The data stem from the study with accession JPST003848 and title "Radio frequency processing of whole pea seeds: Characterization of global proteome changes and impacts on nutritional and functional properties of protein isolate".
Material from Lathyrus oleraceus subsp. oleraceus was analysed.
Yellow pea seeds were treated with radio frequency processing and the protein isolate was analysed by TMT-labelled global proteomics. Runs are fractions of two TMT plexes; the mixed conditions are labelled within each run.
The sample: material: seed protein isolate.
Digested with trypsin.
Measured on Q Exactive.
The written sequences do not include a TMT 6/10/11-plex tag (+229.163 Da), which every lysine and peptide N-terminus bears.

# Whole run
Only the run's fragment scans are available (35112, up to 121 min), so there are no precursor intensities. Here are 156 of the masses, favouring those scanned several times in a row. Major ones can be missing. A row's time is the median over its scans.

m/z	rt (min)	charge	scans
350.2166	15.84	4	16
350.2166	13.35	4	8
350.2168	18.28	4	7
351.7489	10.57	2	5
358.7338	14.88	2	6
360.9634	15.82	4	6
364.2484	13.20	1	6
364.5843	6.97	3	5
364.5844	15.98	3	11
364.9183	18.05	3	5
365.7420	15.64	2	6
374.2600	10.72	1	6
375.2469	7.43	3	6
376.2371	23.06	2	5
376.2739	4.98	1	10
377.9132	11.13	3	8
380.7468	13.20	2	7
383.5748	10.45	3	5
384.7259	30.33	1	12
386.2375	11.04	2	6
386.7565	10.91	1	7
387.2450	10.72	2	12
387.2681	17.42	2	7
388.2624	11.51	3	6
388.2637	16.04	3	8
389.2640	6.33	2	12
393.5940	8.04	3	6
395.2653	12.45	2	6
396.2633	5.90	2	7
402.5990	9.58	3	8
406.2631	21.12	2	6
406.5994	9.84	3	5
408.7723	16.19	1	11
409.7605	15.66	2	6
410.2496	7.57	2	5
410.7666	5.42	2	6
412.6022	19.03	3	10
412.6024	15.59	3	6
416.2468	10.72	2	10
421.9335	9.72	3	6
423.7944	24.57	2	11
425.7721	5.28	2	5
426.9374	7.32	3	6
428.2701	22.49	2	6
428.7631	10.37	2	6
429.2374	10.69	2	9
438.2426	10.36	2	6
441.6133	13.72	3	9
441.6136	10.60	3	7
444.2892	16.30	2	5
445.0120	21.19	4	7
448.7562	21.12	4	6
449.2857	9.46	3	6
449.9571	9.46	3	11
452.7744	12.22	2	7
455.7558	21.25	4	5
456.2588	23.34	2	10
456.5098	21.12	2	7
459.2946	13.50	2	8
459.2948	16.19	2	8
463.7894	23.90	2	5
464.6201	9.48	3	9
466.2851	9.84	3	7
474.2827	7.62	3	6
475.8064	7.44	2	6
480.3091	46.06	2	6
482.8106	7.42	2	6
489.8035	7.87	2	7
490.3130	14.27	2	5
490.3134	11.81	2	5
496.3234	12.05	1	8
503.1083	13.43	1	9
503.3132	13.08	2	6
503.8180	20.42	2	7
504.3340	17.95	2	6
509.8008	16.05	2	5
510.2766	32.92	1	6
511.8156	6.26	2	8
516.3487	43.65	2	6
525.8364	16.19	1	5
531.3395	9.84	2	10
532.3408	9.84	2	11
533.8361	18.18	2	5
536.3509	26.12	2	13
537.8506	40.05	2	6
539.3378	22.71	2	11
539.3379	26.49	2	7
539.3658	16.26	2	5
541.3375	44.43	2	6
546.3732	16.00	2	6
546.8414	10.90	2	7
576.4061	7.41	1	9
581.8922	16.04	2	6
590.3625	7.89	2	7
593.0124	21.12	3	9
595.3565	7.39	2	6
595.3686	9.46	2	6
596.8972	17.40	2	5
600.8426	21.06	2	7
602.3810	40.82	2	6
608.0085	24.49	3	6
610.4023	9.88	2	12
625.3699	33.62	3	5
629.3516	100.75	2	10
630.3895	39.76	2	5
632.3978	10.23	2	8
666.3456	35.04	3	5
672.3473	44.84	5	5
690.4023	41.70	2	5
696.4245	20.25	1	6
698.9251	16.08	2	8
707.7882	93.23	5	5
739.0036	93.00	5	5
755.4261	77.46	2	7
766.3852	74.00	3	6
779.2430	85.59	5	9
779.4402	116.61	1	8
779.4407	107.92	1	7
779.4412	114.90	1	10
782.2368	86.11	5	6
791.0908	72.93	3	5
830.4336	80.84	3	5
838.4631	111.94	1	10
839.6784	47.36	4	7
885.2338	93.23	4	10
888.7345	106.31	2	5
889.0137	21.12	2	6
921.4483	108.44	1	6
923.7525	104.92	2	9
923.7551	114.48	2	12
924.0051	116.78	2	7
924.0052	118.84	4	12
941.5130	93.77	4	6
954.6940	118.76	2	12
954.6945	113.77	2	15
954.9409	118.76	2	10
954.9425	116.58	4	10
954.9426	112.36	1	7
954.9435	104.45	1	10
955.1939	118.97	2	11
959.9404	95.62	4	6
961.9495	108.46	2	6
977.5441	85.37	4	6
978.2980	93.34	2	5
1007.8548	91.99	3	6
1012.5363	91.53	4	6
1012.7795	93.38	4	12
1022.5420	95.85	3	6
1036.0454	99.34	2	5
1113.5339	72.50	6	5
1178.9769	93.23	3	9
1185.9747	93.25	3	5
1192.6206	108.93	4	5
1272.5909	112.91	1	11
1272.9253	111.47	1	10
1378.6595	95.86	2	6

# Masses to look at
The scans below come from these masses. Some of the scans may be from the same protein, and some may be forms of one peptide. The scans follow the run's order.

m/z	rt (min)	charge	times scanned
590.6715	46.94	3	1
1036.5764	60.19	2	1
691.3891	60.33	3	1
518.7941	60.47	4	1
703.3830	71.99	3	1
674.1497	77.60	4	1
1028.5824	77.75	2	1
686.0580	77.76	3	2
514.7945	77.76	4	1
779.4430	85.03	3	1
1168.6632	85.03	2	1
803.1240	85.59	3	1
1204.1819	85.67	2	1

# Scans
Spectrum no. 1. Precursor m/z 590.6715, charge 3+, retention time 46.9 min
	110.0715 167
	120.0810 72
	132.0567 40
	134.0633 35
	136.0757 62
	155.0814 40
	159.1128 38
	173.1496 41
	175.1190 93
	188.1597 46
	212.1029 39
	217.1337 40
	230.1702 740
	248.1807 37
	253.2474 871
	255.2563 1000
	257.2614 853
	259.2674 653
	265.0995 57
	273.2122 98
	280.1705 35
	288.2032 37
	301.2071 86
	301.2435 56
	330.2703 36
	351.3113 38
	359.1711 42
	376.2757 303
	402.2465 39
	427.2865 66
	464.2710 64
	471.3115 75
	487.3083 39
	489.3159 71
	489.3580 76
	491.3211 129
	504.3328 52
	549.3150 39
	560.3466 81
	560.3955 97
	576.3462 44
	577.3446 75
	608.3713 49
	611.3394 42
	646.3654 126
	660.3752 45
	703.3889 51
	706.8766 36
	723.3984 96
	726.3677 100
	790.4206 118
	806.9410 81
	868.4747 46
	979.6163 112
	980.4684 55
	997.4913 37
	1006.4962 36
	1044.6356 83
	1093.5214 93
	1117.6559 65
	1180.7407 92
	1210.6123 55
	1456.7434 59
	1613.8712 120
Best candidate: AYFDRDNVALK - 0.99
Marked peaks: 230.1702 (tag ion) | 376.2757 (y(1)+) | 726.3677 (b(4)+) | 273.2122 (a(1)+) | 560.3955 (y(3)+) | 1093.5214 (b(7)-H2O+) | 301.2071 (b(1)+) | 1044.6356 (y(7)+) | 489.3580 (y(2)+) | 120.0810 (F immonium) | 464.2710 (b(2)+) | 136.0757 (Y immonium) | 1210.6123 (b(8)+) | 980.4684 (b(6)-NH3+) | 611.3394 (b(3)+) | 997.4913 (b(6)+)

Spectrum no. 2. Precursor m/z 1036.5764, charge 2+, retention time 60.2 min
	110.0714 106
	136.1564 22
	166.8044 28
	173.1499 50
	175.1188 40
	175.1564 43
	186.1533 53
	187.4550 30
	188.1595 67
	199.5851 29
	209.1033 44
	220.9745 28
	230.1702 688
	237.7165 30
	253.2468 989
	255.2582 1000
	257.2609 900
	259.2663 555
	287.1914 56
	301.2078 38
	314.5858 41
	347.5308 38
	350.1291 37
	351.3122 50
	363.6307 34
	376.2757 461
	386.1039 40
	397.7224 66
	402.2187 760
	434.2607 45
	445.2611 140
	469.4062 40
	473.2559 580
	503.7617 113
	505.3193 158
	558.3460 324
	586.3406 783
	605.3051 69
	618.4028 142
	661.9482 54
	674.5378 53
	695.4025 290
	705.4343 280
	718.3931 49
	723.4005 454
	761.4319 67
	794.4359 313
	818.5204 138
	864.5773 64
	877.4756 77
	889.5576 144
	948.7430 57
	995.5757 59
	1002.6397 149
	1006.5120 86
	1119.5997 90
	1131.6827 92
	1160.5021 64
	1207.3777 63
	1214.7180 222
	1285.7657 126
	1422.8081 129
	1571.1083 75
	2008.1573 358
Best candidate: GDALHAM(ox)ELALSLEK - 0.99
Marked peaks: 586.3406 (b(4)+) | 402.2187 (b(2)+) | 230.1702 (tag ion) | 473.2559 (b(3)+) | 376.2757 (y(1)+) | 723.4005 (b(5)+) | 558.3460 (a(4)+) | 794.4359 (b(6)+) | 695.4025 (a(5)+) | 705.4343 (y(4)+) | 1214.7180 (y(9)-CH4SO+) | 505.3193 (y(2)+) | 1002.6397 (y(7)+) | 889.5576 (y(6)+) | 618.4028 (y(3)+) | 445.2611 (a(3)+) | 818.5204 (y(5)+) | 1422.8081 (y(11)-CH4SO+) | 110.0714 (H immonium) | 1131.6827 (y(8)+) | 1119.5997 (b(9)-CH4SO+) | 1006.5120 (b(8)-CH4SO+) | 877.4756 (b(7)-CH4SO+) | 287.1914 (b(1)+)

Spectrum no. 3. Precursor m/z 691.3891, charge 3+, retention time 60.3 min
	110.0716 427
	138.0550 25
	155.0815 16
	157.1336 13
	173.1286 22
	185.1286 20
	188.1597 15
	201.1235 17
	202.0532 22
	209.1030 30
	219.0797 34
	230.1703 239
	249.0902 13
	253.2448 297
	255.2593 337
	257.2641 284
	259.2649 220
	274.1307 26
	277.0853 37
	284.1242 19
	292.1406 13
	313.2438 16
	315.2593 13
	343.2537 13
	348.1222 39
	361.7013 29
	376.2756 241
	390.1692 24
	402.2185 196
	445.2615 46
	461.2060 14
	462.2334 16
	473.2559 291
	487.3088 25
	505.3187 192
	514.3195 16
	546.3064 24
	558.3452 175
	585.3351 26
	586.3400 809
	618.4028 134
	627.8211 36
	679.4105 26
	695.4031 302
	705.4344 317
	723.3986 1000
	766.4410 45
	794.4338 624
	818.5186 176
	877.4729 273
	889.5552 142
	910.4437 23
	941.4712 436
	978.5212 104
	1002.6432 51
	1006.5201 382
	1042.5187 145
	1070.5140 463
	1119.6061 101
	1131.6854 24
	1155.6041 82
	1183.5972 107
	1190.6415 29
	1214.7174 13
Same neutral mass as scan 2, at another charge and at about the same time. The peaks in common include that scan's y(1)+, y(2)+, y(3)+, y(4)+, y(5)+, y(6)+, y(7)+ and y(8)+.
Best candidate: GDALHAM(ox)ELALSLEK - 0.99
Marked peaks: 723.3986 (b(5)+) | 586.3400 (b(4)+) | 794.4338 (b(6)+) | 1070.5140 (b(8)+) | 941.4712 (b(7)+) | 110.0716 (H immonium) | 1006.5201 (b(8)-CH4SO+) | 705.4344 (y(4)+) | 695.4031 (a(5)+) | 473.2559 (b(3)+) | 877.4729 (b(7)-CH4SO+) | 376.2756 (y(1)+) | 230.1703 (tag ion) | 402.2185 (b(2)+) | 505.3187 (y(2)+) | 818.5186 (y(5)+) | 558.3452 (a(4)+) | 1042.5187 (a(8)+) | 889.5552 (y(6)+) | 618.4028 (y(3)+) | 1183.5972 (b(9)+) | 1119.6061 (b(9)-CH4SO+) | 1155.6041 (a(9)+) | 1002.6432 (y(7)+) | 445.2615 (a(3)+) | 766.4410 (a(6)+) | 348.1222 (AM(ox)E internal) | 277.0853 (M(ox)E internal) | 627.8211 (b(10)++) | 219.0797 (AM(ox) internal) | 209.1030 (HA internal) | 1190.6415 (b(10)-CH4SO+) | 487.3088 (y(2)-H2O+) | 390.1692 (M(ox)EL internal) | 1131.6854 (y(8)+) | 173.1286 (LS-CO internal) | 185.1286 (AL internal) | 201.1235 (LS internal) | 462.2334 (b(7)-H2O++) | 461.2060 (AM(ox)EL internal) | 1214.7174 (y(9)-CH4SO+) | 157.1336 (AL-CO internal) | 249.0902 (M(ox)E-CO internal)

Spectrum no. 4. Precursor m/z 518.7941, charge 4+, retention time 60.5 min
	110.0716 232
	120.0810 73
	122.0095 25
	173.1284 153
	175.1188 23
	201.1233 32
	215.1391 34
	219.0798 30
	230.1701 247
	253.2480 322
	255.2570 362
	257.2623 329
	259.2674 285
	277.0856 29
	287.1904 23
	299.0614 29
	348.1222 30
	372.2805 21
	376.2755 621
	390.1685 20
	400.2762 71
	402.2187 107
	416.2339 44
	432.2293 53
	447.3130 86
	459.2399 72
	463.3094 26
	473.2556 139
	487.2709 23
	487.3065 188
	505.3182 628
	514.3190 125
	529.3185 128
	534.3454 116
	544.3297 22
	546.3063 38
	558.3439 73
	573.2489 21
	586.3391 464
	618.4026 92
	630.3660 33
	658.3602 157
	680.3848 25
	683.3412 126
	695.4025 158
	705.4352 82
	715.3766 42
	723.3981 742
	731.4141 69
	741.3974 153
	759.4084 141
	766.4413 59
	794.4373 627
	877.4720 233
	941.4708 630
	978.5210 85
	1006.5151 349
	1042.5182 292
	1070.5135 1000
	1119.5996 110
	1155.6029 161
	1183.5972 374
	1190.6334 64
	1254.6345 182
Same neutral mass as scan 3, in a different charge state and at about the same time. Recurring here: scan 3's b(6)+, b(7)+, b(8)+, b(9)+, y(1)+, y(2)+, y(3)+ and y(4)+.
Best candidate: GDALHAM(ox)ELALSLEK - 0.99
Marked peaks: 1070.5135 (b(8)+) | 723.3981 (b(5)+) | 941.4708 (b(7)+) | 505.3182 (y(2)+) | 794.4373 (b(6)+) | 376.2755 (y(1)+) | 586.3391 (b(4)+) | 1183.5972 (b(9)+) | 1006.5151 (b(8)-CH4SO+) | 1042.5182 (a(8)+) | 230.1701 (tag ion) | 877.4720 (b(7)-CH4SO+) | 110.0716 (H immonium) | 487.3065 (y(2)-H2O+) | 1254.6345 (b(10)+) | 1155.6029 (a(9)+) | 695.4025 (a(5)+) | 173.1284 (LS-CO internal) | 473.2556 (b(3)+) | 1119.5996 (b(9)-CH4SO+) | 402.2187 (b(2)+) | 618.4026 (y(3)+) | 705.4352 (y(4)+) | 558.3439 (a(4)+) | 1190.6334 (b(10)-CH4SO+) | 766.4413 (a(6)+) | 201.1233 (LS internal) | 219.0798 (AM(ox) internal) | 348.1222 (AM(ox)E internal) | 277.0856 (M(ox)E internal) | 287.1904 (b(1)+) | 390.1685 (M(ox)EL internal)

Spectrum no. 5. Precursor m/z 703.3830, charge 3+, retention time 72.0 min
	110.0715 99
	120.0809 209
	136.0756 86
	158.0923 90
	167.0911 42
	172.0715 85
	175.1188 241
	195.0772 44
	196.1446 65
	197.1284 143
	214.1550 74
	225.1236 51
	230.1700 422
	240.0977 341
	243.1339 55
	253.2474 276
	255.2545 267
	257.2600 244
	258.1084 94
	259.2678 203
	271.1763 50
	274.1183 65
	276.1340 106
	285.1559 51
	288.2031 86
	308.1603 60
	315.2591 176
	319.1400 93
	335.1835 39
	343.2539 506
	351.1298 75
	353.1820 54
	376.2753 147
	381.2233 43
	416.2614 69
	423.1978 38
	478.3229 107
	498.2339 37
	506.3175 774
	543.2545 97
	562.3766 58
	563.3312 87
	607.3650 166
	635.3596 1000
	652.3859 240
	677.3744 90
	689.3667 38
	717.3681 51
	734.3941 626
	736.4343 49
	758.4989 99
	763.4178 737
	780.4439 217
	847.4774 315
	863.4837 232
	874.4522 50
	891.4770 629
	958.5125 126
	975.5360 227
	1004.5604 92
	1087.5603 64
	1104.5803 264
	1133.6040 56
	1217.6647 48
Best candidate: LYEQQIEQLGNFQLR - 0.99
Marked peaks: 635.3596 (b(3)+) | 506.3175 (b(2)+) | 763.4178 (b(4)+) | 891.4770 (b(5)+) | 734.3941 (y(6)+) | 343.2539 (b(1)+) | 230.1700 (tag ion) | 240.0977 (EQ-H2O internal) | 847.4774 (y(7)+) | 1104.5803 (y(9)+) | 175.1188 (y(1)+) | 863.4837 (a(5)+) | 975.5360 (y(8)+) | 120.0809 (F immonium) | 315.2591 (a(1)+) | 607.3650 (a(3)+) | 958.5125 (y(8)-NH3+) | 478.3229 (a(2)+) | 276.1340 (FQ internal) | 258.1084 (EQ internal) | 319.1400 (GNF internal) | 1004.5604 (b(6)+) | 677.3744 (y(5)+) | 158.0923 (y(1)-NH3+) | 563.3312 (y(4)+) | 136.0756 (Y immonium) | 288.2031 (y(2)+) | 172.0715 (GN internal) | 416.2614 (y(3)+) | 1087.5603 (y(9)-NH3+) | 1133.6040 (b(7)+) | 243.1339 (IE internal) | 285.1559 (LGN internal) | 717.3681 (y(6)-NH3+) | 225.1236 (IE-H2O internal) | 271.1763 (y(2)-NH3+) | 874.4522 (b(5)-NH3+) | 1217.6647 (y(10)+)

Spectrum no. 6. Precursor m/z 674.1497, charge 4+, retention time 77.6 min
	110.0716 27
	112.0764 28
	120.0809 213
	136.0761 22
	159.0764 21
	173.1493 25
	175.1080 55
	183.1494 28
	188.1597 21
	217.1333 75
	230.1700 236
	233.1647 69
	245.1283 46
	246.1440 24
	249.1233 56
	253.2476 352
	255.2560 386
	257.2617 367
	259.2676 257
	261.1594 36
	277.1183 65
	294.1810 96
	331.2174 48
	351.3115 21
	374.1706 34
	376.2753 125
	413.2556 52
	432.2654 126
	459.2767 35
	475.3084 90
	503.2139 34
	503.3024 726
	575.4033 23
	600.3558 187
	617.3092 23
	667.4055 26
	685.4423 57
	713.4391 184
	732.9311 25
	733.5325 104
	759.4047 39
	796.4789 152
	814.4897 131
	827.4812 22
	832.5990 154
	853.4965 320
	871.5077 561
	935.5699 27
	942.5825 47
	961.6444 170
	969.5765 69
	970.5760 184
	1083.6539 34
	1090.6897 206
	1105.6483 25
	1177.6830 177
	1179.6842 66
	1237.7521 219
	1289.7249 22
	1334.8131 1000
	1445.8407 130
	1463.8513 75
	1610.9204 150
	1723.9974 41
Best candidate: TTAPLTGVIFEPFEEVKK - 0.99
Marked peaks: 1334.8131 (y(7)+) | 503.3024 (b(3)+) | 871.5077 (b(7)+) | 853.4965 (b(7)-H2O+) | 230.1700 (tag ion) | 1237.7521 (y(6)+) | 120.0809 (F immonium) | 1090.6897 (y(5)+) | 600.3558 (b(4)+) | 713.4391 (b(5)+) | 970.5760 (b(8)+) | 961.6444 (y(4)+) | 832.5990 (y(3)+) | 796.4789 (b(6)-H2O+) | 1610.9204 (y(9)+) | 814.4897 (b(6)+) | 1445.8407 (y(8)-H2O+) | 432.2654 (b(2)+) | 376.2753 (y(1)+) | 733.5325 (y(2)+) | 475.3084 (a(3)+) | 217.1333 (PF-CO internal) | 1463.8513 (y(8)+) | 233.1647 (IF-CO internal) | 277.1183 (FE internal) | 685.4423 (a(5)+) | 249.1233 (FE-CO internal) | 413.2556 (y(6)+++) | 331.2174 (b(1)+) | 942.5825 (a(8)+) | 245.1283 (PF internal) | 1723.9974 (y(10)+) | 261.1594 (IF internal) | 503.2139 (EPFE internal) | 1083.6539 (b(9)+) | 374.1706 (FEP internal) | 159.0764 (TG internal)

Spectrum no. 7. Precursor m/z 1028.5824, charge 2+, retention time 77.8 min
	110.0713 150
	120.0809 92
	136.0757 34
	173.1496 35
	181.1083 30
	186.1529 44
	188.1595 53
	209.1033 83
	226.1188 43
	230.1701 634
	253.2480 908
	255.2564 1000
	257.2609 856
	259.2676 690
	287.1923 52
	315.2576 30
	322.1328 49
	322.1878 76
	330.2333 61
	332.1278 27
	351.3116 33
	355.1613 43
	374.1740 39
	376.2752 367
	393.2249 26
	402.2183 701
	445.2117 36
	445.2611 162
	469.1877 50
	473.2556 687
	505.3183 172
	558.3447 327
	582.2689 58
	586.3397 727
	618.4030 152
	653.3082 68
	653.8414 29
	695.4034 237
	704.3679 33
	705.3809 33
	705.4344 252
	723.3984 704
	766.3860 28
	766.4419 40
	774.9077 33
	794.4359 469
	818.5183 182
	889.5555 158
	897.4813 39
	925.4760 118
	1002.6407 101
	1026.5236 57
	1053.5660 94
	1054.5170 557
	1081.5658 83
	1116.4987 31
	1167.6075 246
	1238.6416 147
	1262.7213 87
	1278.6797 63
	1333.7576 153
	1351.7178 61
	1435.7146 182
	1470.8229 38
Against scan 2, the neutral mass is about 15.99 Da lighter. Shared peaks include that scan's b(6)+, y(1)+, y(2)+, y(3)+, y(4)+, y(5)+, y(6)+ and y(7)+.
Best candidate: GDALHAMELALSLEK - 0.99
Marked peaks: 586.3397 (b(4)+) | 723.3984 (b(5)+) | 402.2183 (b(2)+) | 473.2556 (b(3)+) | 230.1701 (tag ion) | 1054.5170 (b(8)+) | 794.4359 (b(6)+) | 376.2752 (y(1)+) | 558.3447 (a(4)+) | 705.4344 (y(4)+) | 1167.6075 (b(9)+) | 695.4034 (a(5)+) | 818.5183 (y(5)+) | 505.3183 (y(2)+) | 445.2611 (a(3)+) | 889.5555 (y(6)+) | 1333.7576 (y(10)+) | 618.4030 (y(3)+) | 110.0713 (H immonium) | 1238.6416 (b(10)+) | 925.4760 (b(7)+) | 1002.6407 (y(7)+) | 1262.7213 (y(9)+) | 209.1033 (HA internal) | 322.1878 (ALH internal) | 1351.7178 (b(11)+) | 1026.5236 (a(8)+) | 287.1923 (b(1)+) | 469.1877 (HAME internal) | 766.4419 (a(6)+) | 897.4813 (a(7)+) | 374.1740 (MEL internal) | 1470.8229 (y(11)+) | 445.2117 (AMEL internal) | 705.3809 (b(5)-H2O+) | 181.1083 (HA-CO internal) | 332.1278 (AME internal) | 393.2249 (ALHA internal)

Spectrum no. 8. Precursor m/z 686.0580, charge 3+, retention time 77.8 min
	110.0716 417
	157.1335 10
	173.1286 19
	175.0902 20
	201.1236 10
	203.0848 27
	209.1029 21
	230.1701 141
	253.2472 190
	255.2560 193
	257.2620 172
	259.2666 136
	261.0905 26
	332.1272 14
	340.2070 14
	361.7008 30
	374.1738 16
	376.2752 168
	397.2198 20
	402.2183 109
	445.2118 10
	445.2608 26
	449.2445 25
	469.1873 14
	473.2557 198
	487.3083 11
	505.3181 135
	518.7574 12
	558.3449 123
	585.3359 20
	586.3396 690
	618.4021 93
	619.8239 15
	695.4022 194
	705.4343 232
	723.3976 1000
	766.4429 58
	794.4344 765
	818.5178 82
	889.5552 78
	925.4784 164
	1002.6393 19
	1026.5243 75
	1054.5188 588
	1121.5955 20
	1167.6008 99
The same neutral mass as scan 7, in a different charge state and at about the same time. The peaks in common include that scan's b(9)+, y(1)+, y(2)+, y(3)+, y(4)+, y(5)+, y(6)+ and y(7)+.
Best candidate: GDALHAMELALSLEK - 0.99
Marked peaks: 723.3976 (b(5)+) | 794.4344 (b(6)+) | 586.3396 (b(4)+) | 1054.5188 (b(8)+) | 110.0716 (H immonium) | 705.4343 (y(4)+) | 473.2557 (b(3)+) | 695.4022 (a(5)+) | 376.2752 (y(1)+) | 925.4784 (b(7)+) | 230.1701 (tag ion) | 505.3181 (y(2)+) | 558.3449 (a(4)+) | 402.2183 (b(2)+) | 1167.6008 (b(9)+) | 618.4021 (y(3)+) | 818.5178 (y(5)+) | 889.5552 (y(6)+) | 1026.5243 (a(8)+) | 766.4429 (a(6)+) | 203.0848 (AM internal) | 261.0905 (ME internal) | 445.2608 (a(3)+) | 209.1029 (HA internal) | 175.0902 (AM-CO internal) | 173.1286 (LS-CO internal) | 1002.6393 (y(7)+) | 374.1738 (MEL internal) | 619.8239 (b(10)++) | 332.1272 (AME internal) | 469.1873 (HAME internal) | 518.7574 (b(8)-H2O++) | 487.3083 (y(2)-H2O+) | 445.2118 (AMEL internal) | 201.1236 (LS internal)

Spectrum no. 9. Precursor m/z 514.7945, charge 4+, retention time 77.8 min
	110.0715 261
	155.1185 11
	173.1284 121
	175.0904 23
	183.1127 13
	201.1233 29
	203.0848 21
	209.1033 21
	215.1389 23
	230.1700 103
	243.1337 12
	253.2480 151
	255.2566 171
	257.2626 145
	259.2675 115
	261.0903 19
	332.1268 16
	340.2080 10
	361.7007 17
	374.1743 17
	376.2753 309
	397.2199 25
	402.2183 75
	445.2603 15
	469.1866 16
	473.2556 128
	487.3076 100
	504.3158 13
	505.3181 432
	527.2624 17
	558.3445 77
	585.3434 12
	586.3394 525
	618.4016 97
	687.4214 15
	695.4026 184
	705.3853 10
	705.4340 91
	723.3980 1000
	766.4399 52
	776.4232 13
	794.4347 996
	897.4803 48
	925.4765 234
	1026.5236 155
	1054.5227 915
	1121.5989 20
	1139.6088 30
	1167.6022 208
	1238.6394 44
Same neutral mass as scan 7, in a different charge state and at about the same time. Shared peaks include scan 7's b(7)+, b(8)+, b(9)+, b(10)+, y(1)+, y(2)+, y(3)+ and y(4)+.
Best candidate: GDALHAMELALSLEK - 0.99
Marked peaks: 723.3980 (b(5)+) | 794.4347 (b(6)+) | 1054.5227 (b(8)+) | 586.3394 (b(4)+) | 505.3181 (y(2)+) | 376.2753 (y(1)+) | 110.0715 (H immonium) | 925.4765 (b(7)+) | 1167.6022 (b(9)+) | 695.4026 (a(5)+) | 1026.5236 (a(8)+) | 473.2556 (b(3)+) | 173.1284 (LS-CO internal) | 230.1700 (tag ion) | 487.3076 (y(2)-H2O+) | 618.4016 (y(3)+) | 705.4340 (y(4)+) | 558.3445 (a(4)+) | 402.2183 (b(2)+) | 766.4399 (a(6)+) | 897.4803 (a(7)+) | 1238.6394 (b(10)+) | 1139.6088 (a(9)+) | 201.1233 (LS internal) | 215.1389 (EL-CO internal) | 175.0904 (AM-CO internal) | 209.1033 (HA internal) | 203.0848 (AM internal) | 261.0903 (ME internal) | 374.1743 (MEL internal) | 332.1268 (AME internal) | 469.1866 (HAME internal) | 445.2603 (a(3)+) | 687.4214 (y(4)-H2O+) | 776.4232 (b(13)++) | 183.1127 (LS-H2O internal) | 243.1337 (EL internal) | 705.3853 (b(5)-H2O+)

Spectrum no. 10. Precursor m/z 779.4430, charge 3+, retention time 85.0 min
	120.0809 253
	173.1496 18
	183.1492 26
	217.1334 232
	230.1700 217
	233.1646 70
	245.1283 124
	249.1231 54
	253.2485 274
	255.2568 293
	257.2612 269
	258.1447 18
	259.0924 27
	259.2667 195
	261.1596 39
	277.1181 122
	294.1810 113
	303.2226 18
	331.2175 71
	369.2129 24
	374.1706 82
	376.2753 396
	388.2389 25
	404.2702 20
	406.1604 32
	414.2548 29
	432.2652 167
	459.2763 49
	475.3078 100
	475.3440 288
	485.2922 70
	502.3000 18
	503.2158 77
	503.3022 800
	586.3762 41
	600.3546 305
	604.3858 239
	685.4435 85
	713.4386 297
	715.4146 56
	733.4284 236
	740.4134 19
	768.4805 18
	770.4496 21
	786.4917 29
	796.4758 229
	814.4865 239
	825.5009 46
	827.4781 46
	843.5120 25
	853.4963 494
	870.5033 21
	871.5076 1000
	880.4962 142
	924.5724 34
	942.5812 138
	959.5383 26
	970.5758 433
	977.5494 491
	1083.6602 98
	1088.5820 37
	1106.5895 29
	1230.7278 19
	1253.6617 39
Compared with scan 6, the neutral mass is about 357.26 Da lighter. Shared peaks include that scan's b(3)+, b(4)+, b(5)+, b(6)+, b(7)+, b(8)+, b(9)+ and y(1)+. Moved by the same mass: scan 6's y(3)+ to 475.3440 (y(2)+ here), y(4)+ to 604.3858 (y(3)+ here), y(5)+ to 733.4284 (y(4)+ here), y(6)+ to 880.4962 (y(5)+ here), y(7)+ to 977.5494 (y(6)+ here).
Best candidate: TTAPLTGVIFEPFEEVK - 0.99
Marked peaks: 871.5076 (b(7)+) | 503.3022 (b(3)+) | 853.4963 (b(7)-H2O+) | 977.5494 (y(6)+) | 970.5758 (b(8)+) | 376.2753 (y(1)+) | 600.3546 (b(4)+) | 713.4386 (b(5)+) | 475.3440 (y(2)+) | 120.0809 (F immonium) | 814.4865 (b(6)+) | 604.3858 (y(3)+) | 733.4284 (y(4)+) | 217.1334 (PF-CO internal) | 796.4758 (b(6)-H2O+) | 230.1700 (tag ion) | 432.2652 (b(2)+) | 880.4962 (y(5)+) | 942.5812 (a(8)+) | 245.1283 (PF internal) | 277.1181 (FE internal) | 294.1810 (y(3)-NH3++) | 475.3078 (a(3)+) | 1083.6602 (b(9)+) | 685.4435 (a(5)+) | 374.1706 (FEP internal) | 503.2158 (EPFE internal) | 331.2175 (b(1)+) | 233.1646 (IF-CO internal) | 485.2922 (b(3)-H2O+) | 715.4146 (y(4)-H2O+) | 249.1231 (FE-CO internal) | 586.3762 (y(3)-H2O+) | 261.1596 (IF internal) | 1253.6617 (y(8)+) | 1088.5820 (y(7)-H2O+) | 406.1604 (FEE internal) | 414.2548 (b(2)-H2O+) | 1106.5895 (y(7)+) | 786.4917 (a(6)+) | 259.0924 (EE internal) | 959.5383 (y(6)-H2O+) | 843.5120 (a(7)+) | 369.2129 (PLTG internal) | 404.2702 (a(2)+) | 1230.7278 (b(10)+) | 258.1447 (TGV internal) | 303.2226 (a(1)+)

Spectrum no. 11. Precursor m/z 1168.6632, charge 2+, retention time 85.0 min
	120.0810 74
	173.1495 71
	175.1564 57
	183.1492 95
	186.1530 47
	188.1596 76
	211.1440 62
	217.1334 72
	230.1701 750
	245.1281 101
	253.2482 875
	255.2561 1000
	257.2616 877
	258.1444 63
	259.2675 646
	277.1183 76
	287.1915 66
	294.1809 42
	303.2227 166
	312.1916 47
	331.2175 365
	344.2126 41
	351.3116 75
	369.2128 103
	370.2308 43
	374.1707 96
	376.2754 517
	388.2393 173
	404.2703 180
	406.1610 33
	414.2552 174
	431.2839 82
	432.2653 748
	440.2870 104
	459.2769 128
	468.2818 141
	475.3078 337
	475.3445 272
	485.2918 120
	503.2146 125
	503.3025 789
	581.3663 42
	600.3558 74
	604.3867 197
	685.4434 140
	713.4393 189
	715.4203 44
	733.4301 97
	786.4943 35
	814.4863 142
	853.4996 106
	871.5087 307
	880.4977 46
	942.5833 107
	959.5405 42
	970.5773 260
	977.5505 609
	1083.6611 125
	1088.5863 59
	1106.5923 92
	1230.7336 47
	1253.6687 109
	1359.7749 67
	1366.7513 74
Same neutral mass as scan 10, in a different charge state and at about the same time. The peaks in common include scan 10's y(1)+, y(2)+, y(3)+, y(4)+, y(5)+, y(6)+, y(7)+ and y(8)+.
Best candidate: TTAPLTGVIFEPFEEVK - 0.99
Marked peaks: 503.3025 (b(3)+) | 230.1701 (tag ion) | 432.2653 (b(2)+) | 977.5505 (y(6)+) | 376.2754 (y(1)+) | 331.2175 (b(1)+) | 475.3078 (a(3)+) | 871.5087 (b(7)+) | 475.3445 (y(2)+) | 970.5773 (b(8)+) | 604.3867 (y(3)+) | 713.4393 (b(5)+) | 404.2703 (a(2)+) | 414.2552 (b(2)-H2O+) | 303.2227 (a(1)+) | 814.4863 (b(6)+) | 468.2818 (PLTGV internal) | 685.4434 (a(5)+) | 503.2146 (EPFE internal) | 1083.6611 (b(9)+) | 485.2918 (b(3)-H2O+) | 1253.6687 (y(8)+) | 942.5833 (a(8)+) | 853.4996 (b(7)-H2O+) | 369.2128 (PLTG internal) | 245.1281 (PF internal) | 733.4301 (y(4)+) | 374.1707 (FEP internal) | 183.1492 (PL-CO internal) | 1106.5923 (y(7)+) | 277.1183 (FE internal) | 600.3558 (b(4)+) | 1366.7513 (y(9)+) | 120.0810 (F immonium) | 217.1334 (PF-CO internal) | 1359.7749 (b(11)+) | 258.1444 (TGV internal) | 211.1440 (PL internal) | 1088.5863 (y(7)-H2O+) | 1230.7336 (b(10)+) | 312.1916 (PLT internal) | 880.4977 (y(5)+) | 715.4203 (y(4)-H2O+) | 581.3663 (PLTGVI internal) | 959.5405 (y(6)-H2O+) | 294.1809 (PLT-H2O internal) | 786.4943 (a(6)+) | 406.1610 (FEE internal)

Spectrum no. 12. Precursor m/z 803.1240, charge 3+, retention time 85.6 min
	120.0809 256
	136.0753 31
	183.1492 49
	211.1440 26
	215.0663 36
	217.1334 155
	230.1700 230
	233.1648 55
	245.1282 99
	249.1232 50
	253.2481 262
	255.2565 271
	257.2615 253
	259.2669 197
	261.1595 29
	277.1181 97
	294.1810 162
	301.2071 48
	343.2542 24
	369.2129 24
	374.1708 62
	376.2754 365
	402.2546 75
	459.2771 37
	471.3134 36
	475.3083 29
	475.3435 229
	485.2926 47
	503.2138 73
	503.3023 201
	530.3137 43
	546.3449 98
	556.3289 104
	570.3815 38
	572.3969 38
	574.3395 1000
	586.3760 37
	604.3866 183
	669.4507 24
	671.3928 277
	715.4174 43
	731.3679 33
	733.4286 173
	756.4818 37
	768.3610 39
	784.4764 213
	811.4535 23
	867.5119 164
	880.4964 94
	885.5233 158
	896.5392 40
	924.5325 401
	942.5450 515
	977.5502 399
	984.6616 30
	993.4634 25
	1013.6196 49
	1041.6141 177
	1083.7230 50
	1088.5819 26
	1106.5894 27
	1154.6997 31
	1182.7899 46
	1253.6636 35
Relative to scan 11, the neutral mass is about 71.04 Da heavier. Recurring here: that scan's y(1)+, y(2)+, y(3)+, y(4)+, y(5)+, y(6)+, y(7)+ and y(8)+. Shifted by that mass: scan 11's b(1)+ to 402.2546 (b(2)+ here), b(2)+ to 503.3023 (b(3)+ here), b(3)+ to 574.3395 (b(4)+ here), b(4)+ to 671.3928 (b(5)+ here), b(5)+ to 784.4764 (b(6)+ here).
Best candidate: ATTAPLTGVIFEPFEEVK - 0.99
Marked peaks: 574.3395 (b(4)+) | 942.5450 (b(8)+) | 924.5325 (b(8)-H2O+) | 977.5502 (y(6)+) | 376.2754 (y(1)+) | 671.3928 (b(5)+) | 120.0809 (F immonium) | 230.1700 (tag ion) | 475.3435 (y(2)+) | 784.4764 (b(6)+) | 503.3023 (b(3)+) | 604.3866 (y(3)+) | 1041.6141 (b(9)+) | 733.4286 (y(4)+) | 867.5119 (b(7)-H2O+) | 294.1810 (y(3)-NH3++) | 885.5233 (b(7)+) | 217.1334 (PF-CO internal) | 556.3289 (b(4)-H2O+) | 245.1282 (PF internal) | 546.3449 (a(4)+) | 277.1181 (FE internal) | 880.4964 (y(5)+) | 402.2546 (b(2)+) | 503.2138 (EPFE internal) | 374.1708 (FEP internal) | 233.1648 (IF-CO internal) | 249.1232 (FE-CO internal) | 183.1492 (PL-CO internal) | 1013.6196 (a(9)+) | 301.2071 (b(1)+) | 485.2926 (b(3)-H2O+) | 715.4174 (y(4)-H2O+) | 756.4818 (a(6)+) | 586.3760 (y(3)-H2O+) | 1253.6636 (y(8)+) | 1154.6997 (b(10)+) | 475.3083 (a(3)+) | 261.1595 (IF internal) | 1106.5894 (y(7)+) | 1088.5819 (y(7)-H2O+) | 211.1440 (PL internal) | 369.2129 (PLTG internal)

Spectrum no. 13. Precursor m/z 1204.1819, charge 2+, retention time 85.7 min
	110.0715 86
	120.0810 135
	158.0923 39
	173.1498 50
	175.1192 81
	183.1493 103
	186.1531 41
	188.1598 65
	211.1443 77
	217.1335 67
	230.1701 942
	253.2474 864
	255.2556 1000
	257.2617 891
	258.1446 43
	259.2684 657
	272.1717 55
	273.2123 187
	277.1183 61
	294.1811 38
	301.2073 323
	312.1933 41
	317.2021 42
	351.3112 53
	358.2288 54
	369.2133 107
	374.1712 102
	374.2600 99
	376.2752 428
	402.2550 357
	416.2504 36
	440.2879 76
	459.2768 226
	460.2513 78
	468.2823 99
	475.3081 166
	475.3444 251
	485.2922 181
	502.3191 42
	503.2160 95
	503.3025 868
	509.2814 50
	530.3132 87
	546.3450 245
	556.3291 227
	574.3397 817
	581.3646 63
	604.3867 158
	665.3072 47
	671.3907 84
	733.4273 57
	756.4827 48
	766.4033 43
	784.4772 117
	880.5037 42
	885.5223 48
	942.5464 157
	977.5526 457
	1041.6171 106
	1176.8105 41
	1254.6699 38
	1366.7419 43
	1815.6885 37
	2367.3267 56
The same neutral mass as scan 12, in a different charge state and at about the same time. Shared peaks include that scan's b(8)+, b(9)+, y(1)+, y(2)+, y(3)+, y(4)+, y(5)+ and y(6)+.
Best candidate: ATTAPLTGVIFEPFEEVK - 0.99
Marked peaks: 230.1701 (tag ion) | 503.3025 (b(3)+) | 574.3397 (b(4)+) | 977.5526 (y(6)+) | 376.2752 (y(1)+) | 402.2550 (b(2)+) | 301.2073 (b(1)+) | 475.3444 (y(2)+) | 546.3450 (a(4)+) | 556.3291 (b(4)-H2O+) | 273.2123 (a(1)+) | 485.2922 (b(3)-H2O+) | 475.3081 (a(3)+) | 604.3867 (y(3)+) | 942.5464 (b(8)+) | 120.0810 (F immonium) | 784.4772 (b(6)+) | 369.2133 (PLTG internal) | 1041.6171 (b(9)+) | 183.1493 (PL-CO internal) | 374.1712 (FEP internal) | 468.2823 (PLTGV internal) | 374.2600 (a(2)+) | 503.2160 (EPFE internal) | 671.3907 (b(5)+) | 211.1443 (PL internal) | 581.3646 (PLTGVI internal) | 277.1183 (FE internal) | 733.4273 (y(4)+) | 885.5223 (b(7)+) | 756.4827 (a(6)+) | 258.1446 (TGV internal) | 1366.7419 (y(9)+) | 880.5037 (y(5)+) | 312.1933 (PLT internal) | 294.1811 (PLT-H2O internal)

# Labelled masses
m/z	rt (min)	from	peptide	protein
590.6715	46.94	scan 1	AYFDRDNVALK	Ferritin-1, chloroplastic (P19975)
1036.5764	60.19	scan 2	GDALHAM(ox)ELALSLEK	a variant or close relative of Ferritin-1, chloroplastic (P19975)
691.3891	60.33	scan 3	GDALHAM(ox)ELALSLEK	a variant or close relative of Ferritin-1, chloroplastic (P19975)
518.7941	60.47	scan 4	GDALHAM(ox)ELALSLEK	a variant or close relative of Ferritin-1, chloroplastic (P19975)
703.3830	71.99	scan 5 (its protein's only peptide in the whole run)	LYEQQIEQLGNFQLR	Uncharacterized protein (A0A9D4VH08) (rests on one peptide)
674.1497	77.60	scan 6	TTAPLTGVIFEPFEEVKK	Ferritin-1, chloroplastic (P19975)
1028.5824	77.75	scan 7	GDALHAMELALSLEK	a variant or close relative of Ferritin-1, chloroplastic (P19975)
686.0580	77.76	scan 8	GDALHAMELALSLEK	a variant or close relative of Ferritin-1, chloroplastic (P19975)
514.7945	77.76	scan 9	GDALHAMELALSLEK	a variant or close relative of Ferritin-1, chloroplastic (P19975)
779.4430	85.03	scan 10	TTAPLTGVIFEPFEEVK	Ferritin-1, chloroplastic (P19975)
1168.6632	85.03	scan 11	TTAPLTGVIFEPFEEVK	Ferritin-1, chloroplastic (P19975)
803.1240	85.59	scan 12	ATTAPLTGVIFEPFEEVK	Ferritin-1, chloroplastic (P19975)
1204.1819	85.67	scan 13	ATTAPLTGVIFEPFEEVK	Ferritin-1, chloroplastic (P19975)

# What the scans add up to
- Scans 1, 2, 3, 4, 6, 7, 8, 9, 10, 11, 12 and 13: 5 peptides of Ferritin-1, chloroplastic (P19975) or of its close relatives.